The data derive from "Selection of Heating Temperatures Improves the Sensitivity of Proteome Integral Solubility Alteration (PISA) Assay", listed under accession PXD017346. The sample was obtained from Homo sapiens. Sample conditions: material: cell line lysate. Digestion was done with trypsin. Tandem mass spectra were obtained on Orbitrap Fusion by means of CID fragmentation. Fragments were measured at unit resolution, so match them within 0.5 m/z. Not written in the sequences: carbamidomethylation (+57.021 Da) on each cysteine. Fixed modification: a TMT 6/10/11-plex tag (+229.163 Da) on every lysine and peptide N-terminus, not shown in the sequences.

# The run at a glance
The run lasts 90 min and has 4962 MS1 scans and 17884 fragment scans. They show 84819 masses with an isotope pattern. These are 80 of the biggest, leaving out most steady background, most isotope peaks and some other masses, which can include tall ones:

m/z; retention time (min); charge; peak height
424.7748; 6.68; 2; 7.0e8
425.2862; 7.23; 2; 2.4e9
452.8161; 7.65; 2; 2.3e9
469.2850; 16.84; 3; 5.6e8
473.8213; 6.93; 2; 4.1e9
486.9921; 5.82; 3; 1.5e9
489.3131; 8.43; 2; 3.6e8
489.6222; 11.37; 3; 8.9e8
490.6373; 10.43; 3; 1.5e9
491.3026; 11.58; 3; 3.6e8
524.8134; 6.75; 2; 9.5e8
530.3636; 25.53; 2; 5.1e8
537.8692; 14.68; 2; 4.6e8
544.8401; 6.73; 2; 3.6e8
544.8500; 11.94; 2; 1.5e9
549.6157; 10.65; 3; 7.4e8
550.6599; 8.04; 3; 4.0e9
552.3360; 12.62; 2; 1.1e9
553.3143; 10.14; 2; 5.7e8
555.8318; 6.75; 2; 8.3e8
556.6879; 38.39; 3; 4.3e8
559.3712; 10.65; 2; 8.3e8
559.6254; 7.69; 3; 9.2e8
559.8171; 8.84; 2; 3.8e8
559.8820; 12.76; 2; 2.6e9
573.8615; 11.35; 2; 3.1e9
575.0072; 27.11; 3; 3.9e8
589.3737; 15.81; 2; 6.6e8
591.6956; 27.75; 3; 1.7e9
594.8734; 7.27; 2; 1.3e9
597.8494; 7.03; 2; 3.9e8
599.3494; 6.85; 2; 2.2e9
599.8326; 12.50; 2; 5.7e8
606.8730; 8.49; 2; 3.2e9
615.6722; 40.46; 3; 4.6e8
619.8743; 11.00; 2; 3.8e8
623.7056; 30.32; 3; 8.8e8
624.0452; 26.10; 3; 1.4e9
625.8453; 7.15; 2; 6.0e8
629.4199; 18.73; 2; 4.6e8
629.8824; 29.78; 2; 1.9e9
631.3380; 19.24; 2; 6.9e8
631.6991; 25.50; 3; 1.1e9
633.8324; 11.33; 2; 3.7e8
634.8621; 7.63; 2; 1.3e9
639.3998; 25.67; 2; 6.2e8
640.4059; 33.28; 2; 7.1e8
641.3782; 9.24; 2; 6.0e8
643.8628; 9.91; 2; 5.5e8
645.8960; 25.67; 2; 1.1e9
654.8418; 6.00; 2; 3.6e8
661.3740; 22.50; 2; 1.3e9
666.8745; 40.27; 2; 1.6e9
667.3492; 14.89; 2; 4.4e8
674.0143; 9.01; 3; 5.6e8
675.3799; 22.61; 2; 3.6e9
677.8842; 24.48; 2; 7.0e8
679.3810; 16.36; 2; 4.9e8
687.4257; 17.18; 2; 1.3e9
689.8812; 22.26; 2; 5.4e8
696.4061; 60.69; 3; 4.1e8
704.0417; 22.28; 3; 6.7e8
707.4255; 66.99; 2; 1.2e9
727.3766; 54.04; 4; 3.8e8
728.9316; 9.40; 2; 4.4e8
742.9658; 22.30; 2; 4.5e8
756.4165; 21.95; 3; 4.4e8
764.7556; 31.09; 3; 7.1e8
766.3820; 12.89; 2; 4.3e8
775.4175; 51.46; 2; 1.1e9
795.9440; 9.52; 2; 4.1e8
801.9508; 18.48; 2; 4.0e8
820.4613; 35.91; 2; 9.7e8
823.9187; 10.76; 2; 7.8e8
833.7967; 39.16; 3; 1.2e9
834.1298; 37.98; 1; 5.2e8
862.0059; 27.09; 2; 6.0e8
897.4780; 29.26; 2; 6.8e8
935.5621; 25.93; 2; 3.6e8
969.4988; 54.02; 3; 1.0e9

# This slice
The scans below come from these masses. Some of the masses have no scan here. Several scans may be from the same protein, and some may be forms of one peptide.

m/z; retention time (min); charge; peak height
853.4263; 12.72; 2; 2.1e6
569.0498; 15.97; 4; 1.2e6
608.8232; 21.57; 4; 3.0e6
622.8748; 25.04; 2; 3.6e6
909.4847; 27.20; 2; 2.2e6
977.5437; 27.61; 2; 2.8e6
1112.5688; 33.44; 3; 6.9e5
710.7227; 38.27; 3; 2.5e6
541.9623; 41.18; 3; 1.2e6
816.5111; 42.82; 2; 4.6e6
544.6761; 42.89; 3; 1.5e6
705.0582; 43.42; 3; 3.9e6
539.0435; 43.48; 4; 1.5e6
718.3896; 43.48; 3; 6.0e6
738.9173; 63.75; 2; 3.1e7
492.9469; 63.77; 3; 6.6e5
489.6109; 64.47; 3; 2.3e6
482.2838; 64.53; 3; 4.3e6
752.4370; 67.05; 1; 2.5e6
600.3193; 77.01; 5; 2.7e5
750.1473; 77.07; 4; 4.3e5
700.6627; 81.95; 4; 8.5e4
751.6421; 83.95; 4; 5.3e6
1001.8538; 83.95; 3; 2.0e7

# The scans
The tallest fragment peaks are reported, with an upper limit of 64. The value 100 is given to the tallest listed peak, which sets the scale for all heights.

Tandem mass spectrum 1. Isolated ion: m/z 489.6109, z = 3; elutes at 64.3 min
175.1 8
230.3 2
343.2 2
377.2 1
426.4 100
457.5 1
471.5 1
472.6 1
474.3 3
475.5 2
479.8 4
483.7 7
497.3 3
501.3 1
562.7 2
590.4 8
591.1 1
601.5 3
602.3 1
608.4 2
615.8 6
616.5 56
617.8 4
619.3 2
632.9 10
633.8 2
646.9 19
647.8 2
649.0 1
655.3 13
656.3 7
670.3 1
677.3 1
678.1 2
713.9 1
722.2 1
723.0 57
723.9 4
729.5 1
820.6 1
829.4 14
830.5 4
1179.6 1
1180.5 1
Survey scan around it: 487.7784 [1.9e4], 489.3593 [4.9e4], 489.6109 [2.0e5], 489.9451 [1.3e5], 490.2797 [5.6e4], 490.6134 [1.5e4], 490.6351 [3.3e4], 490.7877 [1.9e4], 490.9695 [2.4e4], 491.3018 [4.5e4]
Candidates:
- LASDLLEWIR with a sodium ion in place of a proton (+21.982 Da) (unlocalised), 90%
Source protein: Alpha-actinin-4 (ACTN4, O43707) (or a close relative)
Peak labels: 175.1 (y1) | 426.4 (y6²⁺) | 474.3 (y3) | 497.3 (b7²⁺) | 590.4 (b8²⁺) | 616.5 (b4) | 646.9 (b9²⁺) | 1179.6 (b8)

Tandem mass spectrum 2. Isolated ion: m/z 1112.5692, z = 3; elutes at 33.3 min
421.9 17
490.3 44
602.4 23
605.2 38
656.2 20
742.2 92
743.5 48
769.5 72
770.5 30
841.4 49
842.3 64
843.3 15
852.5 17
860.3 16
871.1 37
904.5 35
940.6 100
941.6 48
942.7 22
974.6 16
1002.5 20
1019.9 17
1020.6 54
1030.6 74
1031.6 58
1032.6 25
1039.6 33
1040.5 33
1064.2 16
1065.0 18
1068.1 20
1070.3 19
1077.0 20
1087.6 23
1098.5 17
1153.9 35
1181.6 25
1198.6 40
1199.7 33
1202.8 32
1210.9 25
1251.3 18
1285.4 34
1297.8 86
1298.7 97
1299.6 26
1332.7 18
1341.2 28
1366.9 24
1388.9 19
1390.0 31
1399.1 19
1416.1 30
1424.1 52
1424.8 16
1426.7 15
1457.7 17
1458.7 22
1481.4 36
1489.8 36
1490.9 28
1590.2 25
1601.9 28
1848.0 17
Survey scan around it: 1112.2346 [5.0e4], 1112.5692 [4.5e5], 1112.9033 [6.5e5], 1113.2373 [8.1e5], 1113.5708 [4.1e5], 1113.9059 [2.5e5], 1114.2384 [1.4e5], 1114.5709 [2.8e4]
Candidates:
- QGQIITCPAVCNFQTGEYVVVHDNK, 99%
Source protein: Nucleolar protein 11 (NOL11, Q9H8H0)
Peak labels: 490.3 (y2) | 605.2 (y3) | 742.2 (y4) | 769.5 (b5) | 770.5 (b5+i) | 841.4 (y5) | 852.5 (b6-H2O) | 860.3 (b13²⁺) | 940.6 (y6) | 941.6 (y6+i) | 974.6 (b15²⁺ or y23³⁺) | 1002.5 (a7) | 1019.9 (y15²⁺) | 1030.6 (b7) | 1031.6 (b7+i) | 1039.6 (y7) | 1153.9 (y18²⁺) | 1181.6 (b9-NH3) | 1198.6 (b9 or b19²⁺) | 1202.8 (y8) | 1297.8 (b21²⁺ or b10) | 1388.9 (y10 or y22-NH3²⁺) | 1424.1 (b23²⁺) | 1457.7 (b11) | 1489.8 (y11) | 1490.9 (y11+i)

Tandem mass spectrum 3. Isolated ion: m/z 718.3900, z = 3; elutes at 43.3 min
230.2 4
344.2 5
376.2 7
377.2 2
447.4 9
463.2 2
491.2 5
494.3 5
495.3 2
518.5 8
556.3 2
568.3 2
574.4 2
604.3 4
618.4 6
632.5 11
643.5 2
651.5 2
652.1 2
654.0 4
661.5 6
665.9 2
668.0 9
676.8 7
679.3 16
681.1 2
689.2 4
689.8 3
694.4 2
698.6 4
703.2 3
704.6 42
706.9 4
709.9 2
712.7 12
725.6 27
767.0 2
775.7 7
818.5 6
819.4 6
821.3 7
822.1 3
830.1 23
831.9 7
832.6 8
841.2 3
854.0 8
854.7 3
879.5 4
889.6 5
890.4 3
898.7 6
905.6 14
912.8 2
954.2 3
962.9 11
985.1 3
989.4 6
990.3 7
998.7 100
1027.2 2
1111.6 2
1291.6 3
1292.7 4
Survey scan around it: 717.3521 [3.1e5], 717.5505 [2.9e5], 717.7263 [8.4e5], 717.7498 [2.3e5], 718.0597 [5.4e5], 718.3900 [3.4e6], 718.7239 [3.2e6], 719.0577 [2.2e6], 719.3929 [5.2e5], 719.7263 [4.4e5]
Candidates:
- NFINNPLAQADWAAK, carrying a sodium ion in place of a proton (+21.982 Da) at an undetermined site, 90%
Source protein: Myosin-9 (MYH9, P35579)
Peak labels: 447.4 (y2) | 518.5 (y3) | 661.5 (y10²⁺) | 704.6 (y4) | 712.7 (precursor-H2O³⁺) | 725.6 (b11²⁺) | 775.7 (y12²⁺) | 818.5 (b12²⁺) | 832.6 (b5) | 889.6 (b14²⁺) | 905.6 (y14²⁺) | 1111.6 (y8)

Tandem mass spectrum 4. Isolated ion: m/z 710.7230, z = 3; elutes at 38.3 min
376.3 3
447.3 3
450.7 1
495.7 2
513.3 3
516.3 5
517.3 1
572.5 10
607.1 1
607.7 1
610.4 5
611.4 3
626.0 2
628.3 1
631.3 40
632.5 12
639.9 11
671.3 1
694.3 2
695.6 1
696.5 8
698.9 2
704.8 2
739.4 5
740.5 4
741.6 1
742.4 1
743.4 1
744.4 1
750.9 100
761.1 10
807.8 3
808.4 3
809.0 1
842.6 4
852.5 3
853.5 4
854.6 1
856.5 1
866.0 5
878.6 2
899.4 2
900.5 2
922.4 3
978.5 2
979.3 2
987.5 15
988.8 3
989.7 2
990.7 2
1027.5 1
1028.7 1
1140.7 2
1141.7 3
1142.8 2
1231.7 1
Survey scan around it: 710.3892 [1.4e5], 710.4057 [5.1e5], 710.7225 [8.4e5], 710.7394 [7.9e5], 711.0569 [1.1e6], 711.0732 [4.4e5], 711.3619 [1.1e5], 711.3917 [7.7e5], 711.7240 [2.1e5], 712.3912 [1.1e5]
Candidates:
- NGDDLRQDMLTLQIIR, 99%
Source protein: Phosphatidylinositol 4,5-bisphosphate 3-kinase catalytic subunit alpha isoform (PIK3CA, P42336)
Peak labels: 516.3 (b3) | 517.3 (b3+i) | 572.5 (b8²⁺) | 631.3 (b4) | 750.9 (y12²⁺) | 987.5 (y8)

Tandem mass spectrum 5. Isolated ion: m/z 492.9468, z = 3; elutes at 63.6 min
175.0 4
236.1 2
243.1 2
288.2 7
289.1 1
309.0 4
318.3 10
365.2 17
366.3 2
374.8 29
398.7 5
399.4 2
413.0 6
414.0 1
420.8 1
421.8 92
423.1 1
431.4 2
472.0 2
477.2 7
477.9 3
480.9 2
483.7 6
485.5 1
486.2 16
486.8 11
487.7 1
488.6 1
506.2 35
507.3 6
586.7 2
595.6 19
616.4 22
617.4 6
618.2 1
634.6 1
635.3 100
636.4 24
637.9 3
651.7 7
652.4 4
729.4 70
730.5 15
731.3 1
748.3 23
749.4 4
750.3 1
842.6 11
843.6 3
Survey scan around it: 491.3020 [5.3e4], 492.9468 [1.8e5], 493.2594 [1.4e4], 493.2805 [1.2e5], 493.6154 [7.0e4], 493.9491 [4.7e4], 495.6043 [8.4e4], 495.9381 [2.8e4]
Relative to scan 1, this peptide measures about 10.01 Da heavier. Recurring here: that scan's b4 and y1. Shifted by that mass, divided by the ion's charge: scan 1's b8²⁺ to 595.6.
Candidates:
- LASDLLEW[Dioxidation]IR, 90%
Source protein: Alpha-actinin-4 (ACTN4, O43707) (or a close relative)
Peak labels: 175.0 (y1) | 288.2 (y2) | 318.3 (y4²⁺) | 365.2 (b5²⁺) | 374.8 (y5²⁺) | 421.8 (b6²⁺) | 486.2 (b7²⁺) | 506.2 (y3) | 507.3 (y3+i) | 595.6 (b8²⁺) | 616.4 (b4) | 635.3 (y4) | 636.4 (y4+i) | 729.4 (b5) | 730.5 (b5+i) | 748.3 (y5) | 749.4 (y5+i) | 842.6 (b6) | 843.6 (b6+i)

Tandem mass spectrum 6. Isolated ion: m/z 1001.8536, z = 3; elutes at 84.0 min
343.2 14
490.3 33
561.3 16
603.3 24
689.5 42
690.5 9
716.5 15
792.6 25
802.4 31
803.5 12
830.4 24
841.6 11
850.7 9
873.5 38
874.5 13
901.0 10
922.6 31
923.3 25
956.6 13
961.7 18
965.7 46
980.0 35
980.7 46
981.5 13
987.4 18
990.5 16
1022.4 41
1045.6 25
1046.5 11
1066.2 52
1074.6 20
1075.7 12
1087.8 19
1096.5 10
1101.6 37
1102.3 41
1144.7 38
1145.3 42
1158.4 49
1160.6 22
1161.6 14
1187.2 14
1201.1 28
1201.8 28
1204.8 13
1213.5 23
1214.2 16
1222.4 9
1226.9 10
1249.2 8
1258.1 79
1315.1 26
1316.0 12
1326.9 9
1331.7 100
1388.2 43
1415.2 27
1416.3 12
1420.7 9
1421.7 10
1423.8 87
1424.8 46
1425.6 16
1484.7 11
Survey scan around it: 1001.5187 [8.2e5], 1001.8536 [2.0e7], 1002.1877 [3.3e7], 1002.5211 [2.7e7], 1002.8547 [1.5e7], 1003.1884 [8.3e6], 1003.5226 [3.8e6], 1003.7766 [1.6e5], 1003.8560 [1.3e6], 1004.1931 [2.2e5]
Candidates:
- LFAQLAGDDMEVSATELMNILNK, carrying a sodium ion in place of a proton (+21.982 Da) at an undetermined site, 90%
Source protein: Calpain small subunit 1 (CAPNS1, P04632)
Peak labels: 343.2 (b1) | 490.3 (y2 or b2) | 561.3 (b3) | 603.3 (y3) | 689.5 (b4) | 690.5 (b4+i) | 716.5 (y4) | 792.6 (y12²⁺) | 802.4 (b5) | 803.5 (b5+i) | 830.4 (y5 or b14-H2O²⁺) | 873.5 (b6) | 874.5 (b6+i) | 922.6 (y14²⁺) | 956.6 (b16-H2O²⁺) | 961.7 (y6) | 965.7 (b16²⁺) | 980.0 (y15²⁺) | 1022.4 (b17²⁺) | 1045.6 (b8) | 1046.5 (b8+i) | 1066.2 (y17²⁺) | 1074.6 (y7) | 1075.7 (y7+i) | 1087.8 (b18²⁺) | 1101.6 (y18²⁺) | 1144.7 (b19²⁺) | 1158.4 (y19²⁺) | 1160.6 (b9) | 1161.6 (b9+i) | 1201.1 (b20²⁺) | 1222.4 (y20²⁺) | 1258.1 (y21²⁺ or b21²⁺) | 1315.1 (b22²⁺) | 1420.7 (b11) | 1421.7 (b11+i) | 1484.7 (y11)

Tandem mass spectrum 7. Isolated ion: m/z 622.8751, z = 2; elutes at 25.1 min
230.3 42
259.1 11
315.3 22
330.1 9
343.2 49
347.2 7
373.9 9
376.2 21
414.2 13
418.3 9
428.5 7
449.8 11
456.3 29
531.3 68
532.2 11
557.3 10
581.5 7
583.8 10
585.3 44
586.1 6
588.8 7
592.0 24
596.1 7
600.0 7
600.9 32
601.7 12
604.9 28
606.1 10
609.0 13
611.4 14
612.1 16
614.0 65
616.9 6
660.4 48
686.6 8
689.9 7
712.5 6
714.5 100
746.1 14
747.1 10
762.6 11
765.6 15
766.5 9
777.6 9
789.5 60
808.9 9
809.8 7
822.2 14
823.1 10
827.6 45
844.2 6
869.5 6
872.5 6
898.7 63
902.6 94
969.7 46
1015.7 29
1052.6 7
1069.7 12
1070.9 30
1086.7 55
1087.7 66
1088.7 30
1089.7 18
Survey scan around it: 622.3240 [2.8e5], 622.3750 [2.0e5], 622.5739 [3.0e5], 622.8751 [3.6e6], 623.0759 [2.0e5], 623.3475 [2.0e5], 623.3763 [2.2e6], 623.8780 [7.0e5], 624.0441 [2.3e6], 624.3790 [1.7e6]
Candidates:
- LIEELAATR, 99%
Source protein: Probable E3 ubiquitin-protein ligase HERC1 (HERC1, Q15751)
Peak labels: 259.1 (y2-NH3) | 315.3 (a1) | 343.2 (b1) | 347.2 (y3) | 418.3 (y4) | 428.5 (a2) | 456.3 (b2) | 531.3 (y5) | 532.2 (y5+i) | 557.3 (a3) | 585.3 (b3) | 614.0 (precursor-H2O²⁺) | 660.4 (y6) | 714.5 (b4) | 789.5 (y7) | 827.6 (b5) | 898.7 (b6) | 902.6 (y8) | 969.7 (b7) | 1052.6 (b8-H2O) | 1070.9 (b8)

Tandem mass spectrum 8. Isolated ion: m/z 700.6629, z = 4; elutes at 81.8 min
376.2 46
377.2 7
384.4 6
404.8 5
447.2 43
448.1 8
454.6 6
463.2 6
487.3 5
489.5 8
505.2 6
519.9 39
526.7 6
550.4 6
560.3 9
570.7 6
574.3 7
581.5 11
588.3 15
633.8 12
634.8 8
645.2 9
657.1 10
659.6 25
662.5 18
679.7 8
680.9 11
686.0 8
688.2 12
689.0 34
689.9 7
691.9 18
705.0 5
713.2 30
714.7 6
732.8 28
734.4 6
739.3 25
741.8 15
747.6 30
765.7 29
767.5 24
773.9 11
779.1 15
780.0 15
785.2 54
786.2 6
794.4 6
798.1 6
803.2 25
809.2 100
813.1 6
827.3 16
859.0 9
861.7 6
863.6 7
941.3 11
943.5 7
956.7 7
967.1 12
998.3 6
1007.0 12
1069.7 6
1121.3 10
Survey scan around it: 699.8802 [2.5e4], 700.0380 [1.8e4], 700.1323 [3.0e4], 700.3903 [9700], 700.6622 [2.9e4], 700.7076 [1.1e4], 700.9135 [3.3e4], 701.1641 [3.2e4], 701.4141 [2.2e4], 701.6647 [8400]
Candidates:
- IPLDASVLDIGTGNGVFLVELAK, 90%
Source protein: EEF1A lysine methyltransferase 2 (EEF1AKMT2, Q5JPI9)
Peak labels: 376.2 (y1) | 377.2 (y1+i) | 447.2 (y2) | 448.1 (y2+i) | 519.9 (b8²⁺) | 560.3 (y3) | 574.3 (y8²⁺) | 662.5 (b11²⁺) | 688.2 (y11²⁺) | 713.2 (b12²⁺) | 739.3 (b5) | 741.8 (b13²⁺) | 767.5 (y13²⁺) | 827.3 (b15²⁺) | 1007.0 (b18²⁺)

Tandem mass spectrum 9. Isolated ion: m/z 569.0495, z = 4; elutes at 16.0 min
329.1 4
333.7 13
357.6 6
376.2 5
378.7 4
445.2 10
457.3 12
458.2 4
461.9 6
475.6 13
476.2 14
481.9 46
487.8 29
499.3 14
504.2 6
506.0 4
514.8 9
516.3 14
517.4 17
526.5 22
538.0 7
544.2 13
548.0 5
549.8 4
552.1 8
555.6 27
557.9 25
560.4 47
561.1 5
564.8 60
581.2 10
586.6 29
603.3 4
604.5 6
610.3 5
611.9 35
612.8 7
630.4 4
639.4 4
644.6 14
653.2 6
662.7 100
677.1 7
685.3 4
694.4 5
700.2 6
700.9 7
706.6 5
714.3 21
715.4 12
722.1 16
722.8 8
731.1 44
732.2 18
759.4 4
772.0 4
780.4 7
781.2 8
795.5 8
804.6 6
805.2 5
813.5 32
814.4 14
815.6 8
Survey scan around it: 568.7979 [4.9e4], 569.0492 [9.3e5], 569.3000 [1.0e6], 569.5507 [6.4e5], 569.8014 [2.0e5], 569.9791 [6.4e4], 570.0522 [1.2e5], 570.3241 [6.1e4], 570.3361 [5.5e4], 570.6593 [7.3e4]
Candidates:
- VQEQVHTLLSQDQAQAAR with a sodium ion in place of a proton (+21.982 Da); the site is not settled, 90%
Source protein: Cytoskeleton-associated protein 4 (CKAP4, Q07065)
Peak labels: 329.1 (b1) | 445.2 (y4) | 457.3 (b2) | 458.2 (b2+i) | 487.8 (y13³⁺) | 516.3 (y5) | 526.5 (b7²⁺) | 555.6 (y10²⁺) | 564.8 (precursor-H2O⁴⁺) | 611.9 (y11²⁺) | 644.6 (y6) | 662.7 (y12²⁺) | 714.3 (b4) | 715.4 (b4+i) | 731.1 (y13²⁺) | 780.4 (y14²⁺) | 795.5 (b5-H2O) | 813.5 (b5) | 814.4 (b5+i)

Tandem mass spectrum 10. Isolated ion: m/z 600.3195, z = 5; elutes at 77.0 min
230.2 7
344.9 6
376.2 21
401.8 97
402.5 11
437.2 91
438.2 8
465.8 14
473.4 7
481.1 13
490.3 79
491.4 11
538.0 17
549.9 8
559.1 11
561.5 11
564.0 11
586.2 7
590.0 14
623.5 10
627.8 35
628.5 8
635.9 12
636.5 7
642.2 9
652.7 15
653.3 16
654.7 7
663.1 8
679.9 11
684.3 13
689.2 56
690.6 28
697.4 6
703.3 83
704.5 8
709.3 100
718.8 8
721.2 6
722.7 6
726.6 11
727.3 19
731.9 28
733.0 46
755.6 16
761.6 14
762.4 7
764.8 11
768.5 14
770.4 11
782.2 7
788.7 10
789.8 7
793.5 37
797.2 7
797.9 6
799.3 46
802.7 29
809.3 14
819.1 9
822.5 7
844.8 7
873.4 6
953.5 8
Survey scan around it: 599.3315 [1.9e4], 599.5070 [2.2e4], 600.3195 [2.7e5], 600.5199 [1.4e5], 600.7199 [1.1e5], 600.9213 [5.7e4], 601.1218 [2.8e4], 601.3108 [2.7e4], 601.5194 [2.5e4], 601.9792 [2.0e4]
Candidates:
- LFAQLAGDDM[Oxidation]EVSATELMNILNK, 90%
Source protein: Calpain small subunit 1 (CAPNS1, P04632)
Peak labels: 376.2 (y1) | 401.8 (b5²⁺) | 437.2 (b6²⁺) | 490.3 (y2 or b2) | 538.0 (y7²⁺) | 561.5 (b3) | 718.8 (b11²⁺) | 731.9 (y11²⁺) | 768.5 (b12²⁺) | 873.4 (b6) | 953.5 (b16-H2O²⁺)

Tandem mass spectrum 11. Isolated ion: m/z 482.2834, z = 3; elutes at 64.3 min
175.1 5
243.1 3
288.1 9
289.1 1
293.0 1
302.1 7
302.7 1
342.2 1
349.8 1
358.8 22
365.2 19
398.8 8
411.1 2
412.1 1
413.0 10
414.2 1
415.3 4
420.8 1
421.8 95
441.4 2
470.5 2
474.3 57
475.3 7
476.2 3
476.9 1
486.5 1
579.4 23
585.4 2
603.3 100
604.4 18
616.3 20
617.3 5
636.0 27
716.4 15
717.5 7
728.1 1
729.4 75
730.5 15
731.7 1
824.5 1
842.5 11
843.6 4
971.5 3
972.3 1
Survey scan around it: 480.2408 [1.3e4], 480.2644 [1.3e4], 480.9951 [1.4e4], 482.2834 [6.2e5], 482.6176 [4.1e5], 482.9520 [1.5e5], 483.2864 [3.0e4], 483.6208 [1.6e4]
Against scan 1, the neutral mass is about 21.98 Da lighter. Recurring here: scan 1's b4, y1 and y3. Moved by the same mass, divided by the ion's charge: that scan's b8²⁺ to 579.4, b9²⁺ to 636.0, y6²⁺ to 415.3.
Candidates:
- LASDLLEWIR, 99%
Source protein: Alpha-actinin-4 (ACTN4, O43707) (or a close relative)
Peak labels: 175.1 (y1) | 288.1 (y2) | 302.1 (y4²⁺) | 358.8 (y5²⁺) | 365.2 (b5²⁺) | 413.0 (b6-H2O²⁺) | 415.3 (y6²⁺) | 421.8 (b6²⁺) | 474.3 (y3) | 475.3 (y3+i) | 579.4 (b8²⁺) | 585.4 (y4-H2O) | 603.3 (y4) | 604.4 (y4+i) | 616.3 (b4) | 617.3 (b4+i) | 636.0 (b9²⁺) | 716.4 (y5) | 717.5 (y5+i) | 729.4 (b5) | 730.5 (b5+i) | 842.5 (b6) | 843.6 (b6+i) | 971.5 (b7) | 972.3 (b7+i)

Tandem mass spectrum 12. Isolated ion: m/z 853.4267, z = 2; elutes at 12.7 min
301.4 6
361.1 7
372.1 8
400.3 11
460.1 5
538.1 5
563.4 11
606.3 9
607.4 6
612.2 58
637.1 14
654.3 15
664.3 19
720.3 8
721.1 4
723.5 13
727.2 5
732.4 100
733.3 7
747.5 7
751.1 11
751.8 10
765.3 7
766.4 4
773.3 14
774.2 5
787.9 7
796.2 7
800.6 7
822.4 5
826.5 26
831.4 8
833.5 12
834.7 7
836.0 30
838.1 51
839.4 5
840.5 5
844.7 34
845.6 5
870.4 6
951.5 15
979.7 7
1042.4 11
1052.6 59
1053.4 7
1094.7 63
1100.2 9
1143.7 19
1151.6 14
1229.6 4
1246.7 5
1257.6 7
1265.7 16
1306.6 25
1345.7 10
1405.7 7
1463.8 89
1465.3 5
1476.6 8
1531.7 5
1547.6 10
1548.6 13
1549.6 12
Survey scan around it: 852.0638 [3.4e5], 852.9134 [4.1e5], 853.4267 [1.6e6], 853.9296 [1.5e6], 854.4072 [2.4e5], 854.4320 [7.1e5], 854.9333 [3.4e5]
Candidates:
- AVYTTTLDYNCR, 99%
Source protein: Refilin-B (RFLNB, Q8N5W9)
Peak labels: 301.4 (b1) | 400.3 (b2) | 563.4 (b3) | 612.2 (y4) | 664.3 (b4) | 727.2 (y5) | 747.5 (b5-H2O) | 765.3 (b5) | 822.4 (y6-H2O) | 840.5 (y6) | 844.7 (precursor-H2O²⁺) | 951.5 (a7) | 979.7 (b7) | 1042.4 (y8) | 1094.7 (b8) | 1143.7 (y9) | 1229.6 (a9) | 1257.6 (b9) | 1306.6 (y10) | 1405.7 (y11) | 1531.7 (b11)

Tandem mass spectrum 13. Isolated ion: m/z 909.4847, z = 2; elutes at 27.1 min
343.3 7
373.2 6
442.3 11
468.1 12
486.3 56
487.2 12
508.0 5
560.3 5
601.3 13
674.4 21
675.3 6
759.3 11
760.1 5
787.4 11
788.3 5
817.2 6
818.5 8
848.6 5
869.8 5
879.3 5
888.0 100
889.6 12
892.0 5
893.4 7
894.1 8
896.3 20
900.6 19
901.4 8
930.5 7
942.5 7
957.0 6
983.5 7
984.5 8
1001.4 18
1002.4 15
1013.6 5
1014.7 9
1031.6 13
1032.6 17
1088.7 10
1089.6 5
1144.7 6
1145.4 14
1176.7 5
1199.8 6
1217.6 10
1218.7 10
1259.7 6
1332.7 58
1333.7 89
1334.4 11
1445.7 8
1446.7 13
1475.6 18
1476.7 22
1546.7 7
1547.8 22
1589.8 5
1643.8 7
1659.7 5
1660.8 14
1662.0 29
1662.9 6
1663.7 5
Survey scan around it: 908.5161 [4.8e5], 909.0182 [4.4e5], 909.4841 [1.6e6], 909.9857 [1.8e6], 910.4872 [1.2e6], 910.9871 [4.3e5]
Candidates:
- LGCNITISEDITPR, 99%
Source protein: AMSH-like protease (STAMBPL1, Q96FJ0)
Peak labels: 343.3 (b1) | 373.2 (y3) | 468.1 (y4-H2O) | 486.3 (y4) | 487.2 (y4+i) | 560.3 (b3) | 601.3 (y5) | 674.4 (b4) | 675.3 (b4+i) | 759.3 (a5) | 787.4 (b5) | 788.3 (b5+i) | 817.2 (y7) | 900.6 (precursor-H2O²⁺) | 930.5 (y8) | 983.5 (b7-H2O) | 984.5 (b7-NH3) | 1001.4 (b7) | 1002.4 (b7+i) | 1013.6 (y9-H2O) | 1031.6 (y9) | 1088.7 (b8) | 1089.6 (b8+i) | 1144.7 (y10) | 1199.8 (b9-H2O) | 1217.6 (b9) | 1218.7 (b9+i) | 1332.7 (b10) | 1445.7 (b11) | 1475.6 (y13) | 1546.7 (b12) | 1643.8 (b13)

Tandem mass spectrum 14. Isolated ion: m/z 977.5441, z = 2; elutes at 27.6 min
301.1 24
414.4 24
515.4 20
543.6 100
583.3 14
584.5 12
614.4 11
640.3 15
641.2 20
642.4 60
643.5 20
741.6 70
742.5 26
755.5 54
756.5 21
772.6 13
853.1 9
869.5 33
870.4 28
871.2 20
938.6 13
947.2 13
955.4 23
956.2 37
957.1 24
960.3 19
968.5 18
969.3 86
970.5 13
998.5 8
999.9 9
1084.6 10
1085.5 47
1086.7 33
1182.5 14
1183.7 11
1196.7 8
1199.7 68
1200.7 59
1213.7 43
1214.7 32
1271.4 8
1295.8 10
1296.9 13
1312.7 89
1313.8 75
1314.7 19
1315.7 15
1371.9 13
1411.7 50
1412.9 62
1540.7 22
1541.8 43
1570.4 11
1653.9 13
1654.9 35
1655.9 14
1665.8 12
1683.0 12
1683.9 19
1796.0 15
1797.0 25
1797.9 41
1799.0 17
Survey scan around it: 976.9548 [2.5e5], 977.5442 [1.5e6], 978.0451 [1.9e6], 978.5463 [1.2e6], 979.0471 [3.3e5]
Candidates:
- ALEVLNSQETGPTLPR, 99%
Source protein: Protein enabled homolog (ENAH, Q8N8S7)
Peak labels: 301.1 (b1) | 414.4 (b2) | 515.4 (a3) | 543.6 (y10²⁺ or b3) | 583.3 (y5) | 614.4 (a4) | 640.3 (y6) | 642.4 (b4) | 643.5 (b4+i) | 741.6 (y7) | 742.5 (y7+i) | 755.5 (b5) | 756.5 (b5+i) | 869.5 (b6) | 938.6 (b7-H2O) | 968.5 (precursor-H2O²⁺) | 998.5 (y9) | 1084.6 (b8) | 1085.5 (y10) | 1086.7 (y10+i) | 1196.7 (b9-NH3) | 1199.7 (y11) | 1200.7 (y11+i) | 1213.7 (b9) | 1214.7 (b9+i) | 1312.7 (y12) | 1313.8 (y12+i) | 1371.9 (b11) | 1411.7 (y13) | 1540.7 (y14) | 1653.9 (y15) | 1665.8 (b14-NH3) | 1683.0 (b14)

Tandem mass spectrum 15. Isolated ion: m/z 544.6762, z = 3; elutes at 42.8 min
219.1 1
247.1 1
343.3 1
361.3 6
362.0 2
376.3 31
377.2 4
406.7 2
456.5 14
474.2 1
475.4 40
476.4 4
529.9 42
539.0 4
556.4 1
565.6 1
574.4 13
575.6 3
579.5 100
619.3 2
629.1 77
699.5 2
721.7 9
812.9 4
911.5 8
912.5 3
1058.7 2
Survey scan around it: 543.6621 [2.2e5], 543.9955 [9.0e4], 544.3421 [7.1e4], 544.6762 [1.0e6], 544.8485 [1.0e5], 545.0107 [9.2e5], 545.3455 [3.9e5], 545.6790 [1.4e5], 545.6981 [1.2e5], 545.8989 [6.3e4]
Candidates:
- LPVSEGVFVVK, 99%
Source protein: Lysosomal alpha-mannosidase (MAN2B1, O00754)
Peak labels: 343.3 (b1) | 361.3 (y4²⁺) | 376.3 (y1) | 377.2 (y1+i) | 456.5 (b7²⁺) | 475.4 (y2) | 476.4 (y2+i) | 529.9 (b8²⁺) | 574.4 (y3) | 579.5 (b9²⁺) | 629.1 (b10²⁺) | 721.7 (y4) | 911.5 (b7) | 912.5 (b7+i)

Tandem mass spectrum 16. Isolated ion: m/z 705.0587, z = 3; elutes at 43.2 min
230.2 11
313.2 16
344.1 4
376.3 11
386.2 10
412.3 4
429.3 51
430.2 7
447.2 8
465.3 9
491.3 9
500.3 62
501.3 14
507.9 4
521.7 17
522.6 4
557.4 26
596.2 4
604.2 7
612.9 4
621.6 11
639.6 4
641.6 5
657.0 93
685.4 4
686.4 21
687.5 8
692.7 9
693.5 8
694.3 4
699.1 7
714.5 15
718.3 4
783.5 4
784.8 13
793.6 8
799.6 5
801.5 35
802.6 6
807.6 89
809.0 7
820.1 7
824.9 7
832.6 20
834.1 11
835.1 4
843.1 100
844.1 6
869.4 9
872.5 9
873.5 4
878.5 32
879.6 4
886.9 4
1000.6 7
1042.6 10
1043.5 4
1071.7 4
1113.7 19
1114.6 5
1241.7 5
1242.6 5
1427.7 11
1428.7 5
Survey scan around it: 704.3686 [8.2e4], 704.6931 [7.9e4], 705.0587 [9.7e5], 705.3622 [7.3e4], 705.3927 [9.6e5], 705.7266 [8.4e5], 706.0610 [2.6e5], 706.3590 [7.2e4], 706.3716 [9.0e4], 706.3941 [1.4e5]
Candidates: unidentified

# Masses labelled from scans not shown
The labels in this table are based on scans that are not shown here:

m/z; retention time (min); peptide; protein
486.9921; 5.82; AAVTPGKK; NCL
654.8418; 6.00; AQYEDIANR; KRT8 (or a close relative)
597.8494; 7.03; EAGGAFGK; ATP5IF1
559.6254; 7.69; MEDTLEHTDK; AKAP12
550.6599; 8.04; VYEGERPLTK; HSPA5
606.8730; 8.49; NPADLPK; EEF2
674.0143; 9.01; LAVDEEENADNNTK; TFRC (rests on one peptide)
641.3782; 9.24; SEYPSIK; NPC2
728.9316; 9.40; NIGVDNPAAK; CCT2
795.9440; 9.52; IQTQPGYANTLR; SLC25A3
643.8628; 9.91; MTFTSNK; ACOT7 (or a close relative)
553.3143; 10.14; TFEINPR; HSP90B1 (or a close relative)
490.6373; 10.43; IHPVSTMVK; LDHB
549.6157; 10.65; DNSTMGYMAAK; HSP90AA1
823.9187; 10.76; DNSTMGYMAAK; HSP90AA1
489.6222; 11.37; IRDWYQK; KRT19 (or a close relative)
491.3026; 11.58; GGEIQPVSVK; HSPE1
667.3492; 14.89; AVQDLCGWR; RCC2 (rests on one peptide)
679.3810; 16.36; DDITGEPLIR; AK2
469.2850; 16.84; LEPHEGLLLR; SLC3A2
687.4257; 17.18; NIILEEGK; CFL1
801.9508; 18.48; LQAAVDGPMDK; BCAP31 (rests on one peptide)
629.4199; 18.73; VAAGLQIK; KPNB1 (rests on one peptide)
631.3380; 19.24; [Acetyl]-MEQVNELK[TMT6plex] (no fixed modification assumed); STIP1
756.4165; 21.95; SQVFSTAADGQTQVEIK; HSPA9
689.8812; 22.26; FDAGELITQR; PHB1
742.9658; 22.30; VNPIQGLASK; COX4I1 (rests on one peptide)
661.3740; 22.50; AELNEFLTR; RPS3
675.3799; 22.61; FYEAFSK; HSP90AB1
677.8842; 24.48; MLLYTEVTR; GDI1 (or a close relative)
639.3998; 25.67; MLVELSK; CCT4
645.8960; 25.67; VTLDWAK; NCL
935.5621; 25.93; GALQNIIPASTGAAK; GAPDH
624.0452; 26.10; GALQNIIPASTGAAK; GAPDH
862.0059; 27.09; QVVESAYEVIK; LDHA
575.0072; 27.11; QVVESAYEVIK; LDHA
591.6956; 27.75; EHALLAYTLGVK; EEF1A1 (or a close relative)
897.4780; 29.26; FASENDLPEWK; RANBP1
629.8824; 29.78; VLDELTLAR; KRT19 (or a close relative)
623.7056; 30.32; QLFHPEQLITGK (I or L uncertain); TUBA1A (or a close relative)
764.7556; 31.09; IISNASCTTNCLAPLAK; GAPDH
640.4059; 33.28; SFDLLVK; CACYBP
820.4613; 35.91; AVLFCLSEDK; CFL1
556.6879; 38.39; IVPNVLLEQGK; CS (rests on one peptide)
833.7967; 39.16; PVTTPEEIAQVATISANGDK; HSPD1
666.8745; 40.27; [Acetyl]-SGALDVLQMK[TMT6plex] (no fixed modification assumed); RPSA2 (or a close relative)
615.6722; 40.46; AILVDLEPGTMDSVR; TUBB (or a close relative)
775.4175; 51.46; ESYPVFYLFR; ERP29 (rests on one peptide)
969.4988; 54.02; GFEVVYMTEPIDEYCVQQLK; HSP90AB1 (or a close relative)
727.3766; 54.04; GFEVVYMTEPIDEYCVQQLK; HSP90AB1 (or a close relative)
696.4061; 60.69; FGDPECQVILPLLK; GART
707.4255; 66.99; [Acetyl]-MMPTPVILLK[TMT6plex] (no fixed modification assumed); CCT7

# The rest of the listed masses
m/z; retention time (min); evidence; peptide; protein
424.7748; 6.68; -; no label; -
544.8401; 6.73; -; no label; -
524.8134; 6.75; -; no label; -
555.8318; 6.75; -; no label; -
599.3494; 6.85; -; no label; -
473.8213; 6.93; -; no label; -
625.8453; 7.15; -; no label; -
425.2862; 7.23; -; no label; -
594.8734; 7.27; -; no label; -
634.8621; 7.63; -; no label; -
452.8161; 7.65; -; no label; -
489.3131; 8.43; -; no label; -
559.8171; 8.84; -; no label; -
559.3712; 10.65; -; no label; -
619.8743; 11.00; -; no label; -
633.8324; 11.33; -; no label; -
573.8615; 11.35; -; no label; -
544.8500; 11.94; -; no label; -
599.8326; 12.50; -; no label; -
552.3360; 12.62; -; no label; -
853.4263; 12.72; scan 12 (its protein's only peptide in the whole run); AVYTTTLDYNCR; RFLNB (rests on one peptide)
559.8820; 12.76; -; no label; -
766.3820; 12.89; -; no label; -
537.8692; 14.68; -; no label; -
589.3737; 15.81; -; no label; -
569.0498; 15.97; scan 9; VQEQVHTLLSQDQAQAAR with a sodium ion in place of a proton (+21.982 Da) (unlocalised); CKAP4
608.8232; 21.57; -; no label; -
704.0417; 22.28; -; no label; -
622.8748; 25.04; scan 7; LIEELAATR; HERC1
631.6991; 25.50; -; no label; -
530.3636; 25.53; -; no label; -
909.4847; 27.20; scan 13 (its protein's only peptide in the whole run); LGCNITISEDITPR; STAMBPL1 (rests on one peptide)
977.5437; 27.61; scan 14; ALEVLNSQETGPTLPR; ENAH
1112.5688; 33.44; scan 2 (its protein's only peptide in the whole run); QGQIITCPAVCNFQTGEYVVVHDNK; NOL11 (rests on one peptide)
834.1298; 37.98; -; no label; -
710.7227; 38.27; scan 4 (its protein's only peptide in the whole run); NGDDLRQDMLTLQIIR; PIK3CA (rests on one peptide)
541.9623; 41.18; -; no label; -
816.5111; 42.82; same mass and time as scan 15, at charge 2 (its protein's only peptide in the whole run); LPVSEGVFVVK; MAN2B1 (rests on one peptide)
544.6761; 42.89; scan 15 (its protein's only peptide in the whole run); LPVSEGVFVVK; MAN2B1 (rests on one peptide)
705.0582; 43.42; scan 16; no label; -
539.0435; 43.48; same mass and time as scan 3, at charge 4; NFINNPLAQADWAAK + a sodium ion in place of a proton (+21.982 Da) (site open); MYH9
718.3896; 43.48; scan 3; NFINNPLAQADWAAK with a sodium ion in place of a proton (+21.982 Da); the site is not settled; MYH9
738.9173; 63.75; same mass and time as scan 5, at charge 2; LASDLLEW[Dioxidation]IR; ACTN4 (or a close relative)
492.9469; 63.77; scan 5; LASDLLEW[Dioxidation]IR; ACTN4 (or a close relative)
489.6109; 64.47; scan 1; LASDLLEWIR with a sodium ion in place of a proton (+21.982 Da); the site is not settled; ACTN4 (or a close relative)
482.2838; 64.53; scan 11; LASDLLEWIR; ACTN4 (or a close relative)
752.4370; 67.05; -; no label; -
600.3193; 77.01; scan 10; LFAQLAGDDM[Oxidation]EVSATELMNILNK; CAPNS1
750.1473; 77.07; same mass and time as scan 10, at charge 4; LFAQLAGDDM[Oxidation]EVSATELMNILNK; CAPNS1
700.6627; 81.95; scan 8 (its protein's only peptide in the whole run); IPLDASVLDIGTGNGVFLVELAK; EEF1AKMT2 (rests on one peptide)
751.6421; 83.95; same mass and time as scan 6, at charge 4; LFAQLAGDDMEVSATELMNILNK plus a sodium ion in place of a proton (+21.982 Da), site not determined; CAPNS1
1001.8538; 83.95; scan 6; LFAQLAGDDMEVSATELMNILNK with a sodium ion in place of a proton (+21.982 Da); the site is not settled; CAPNS1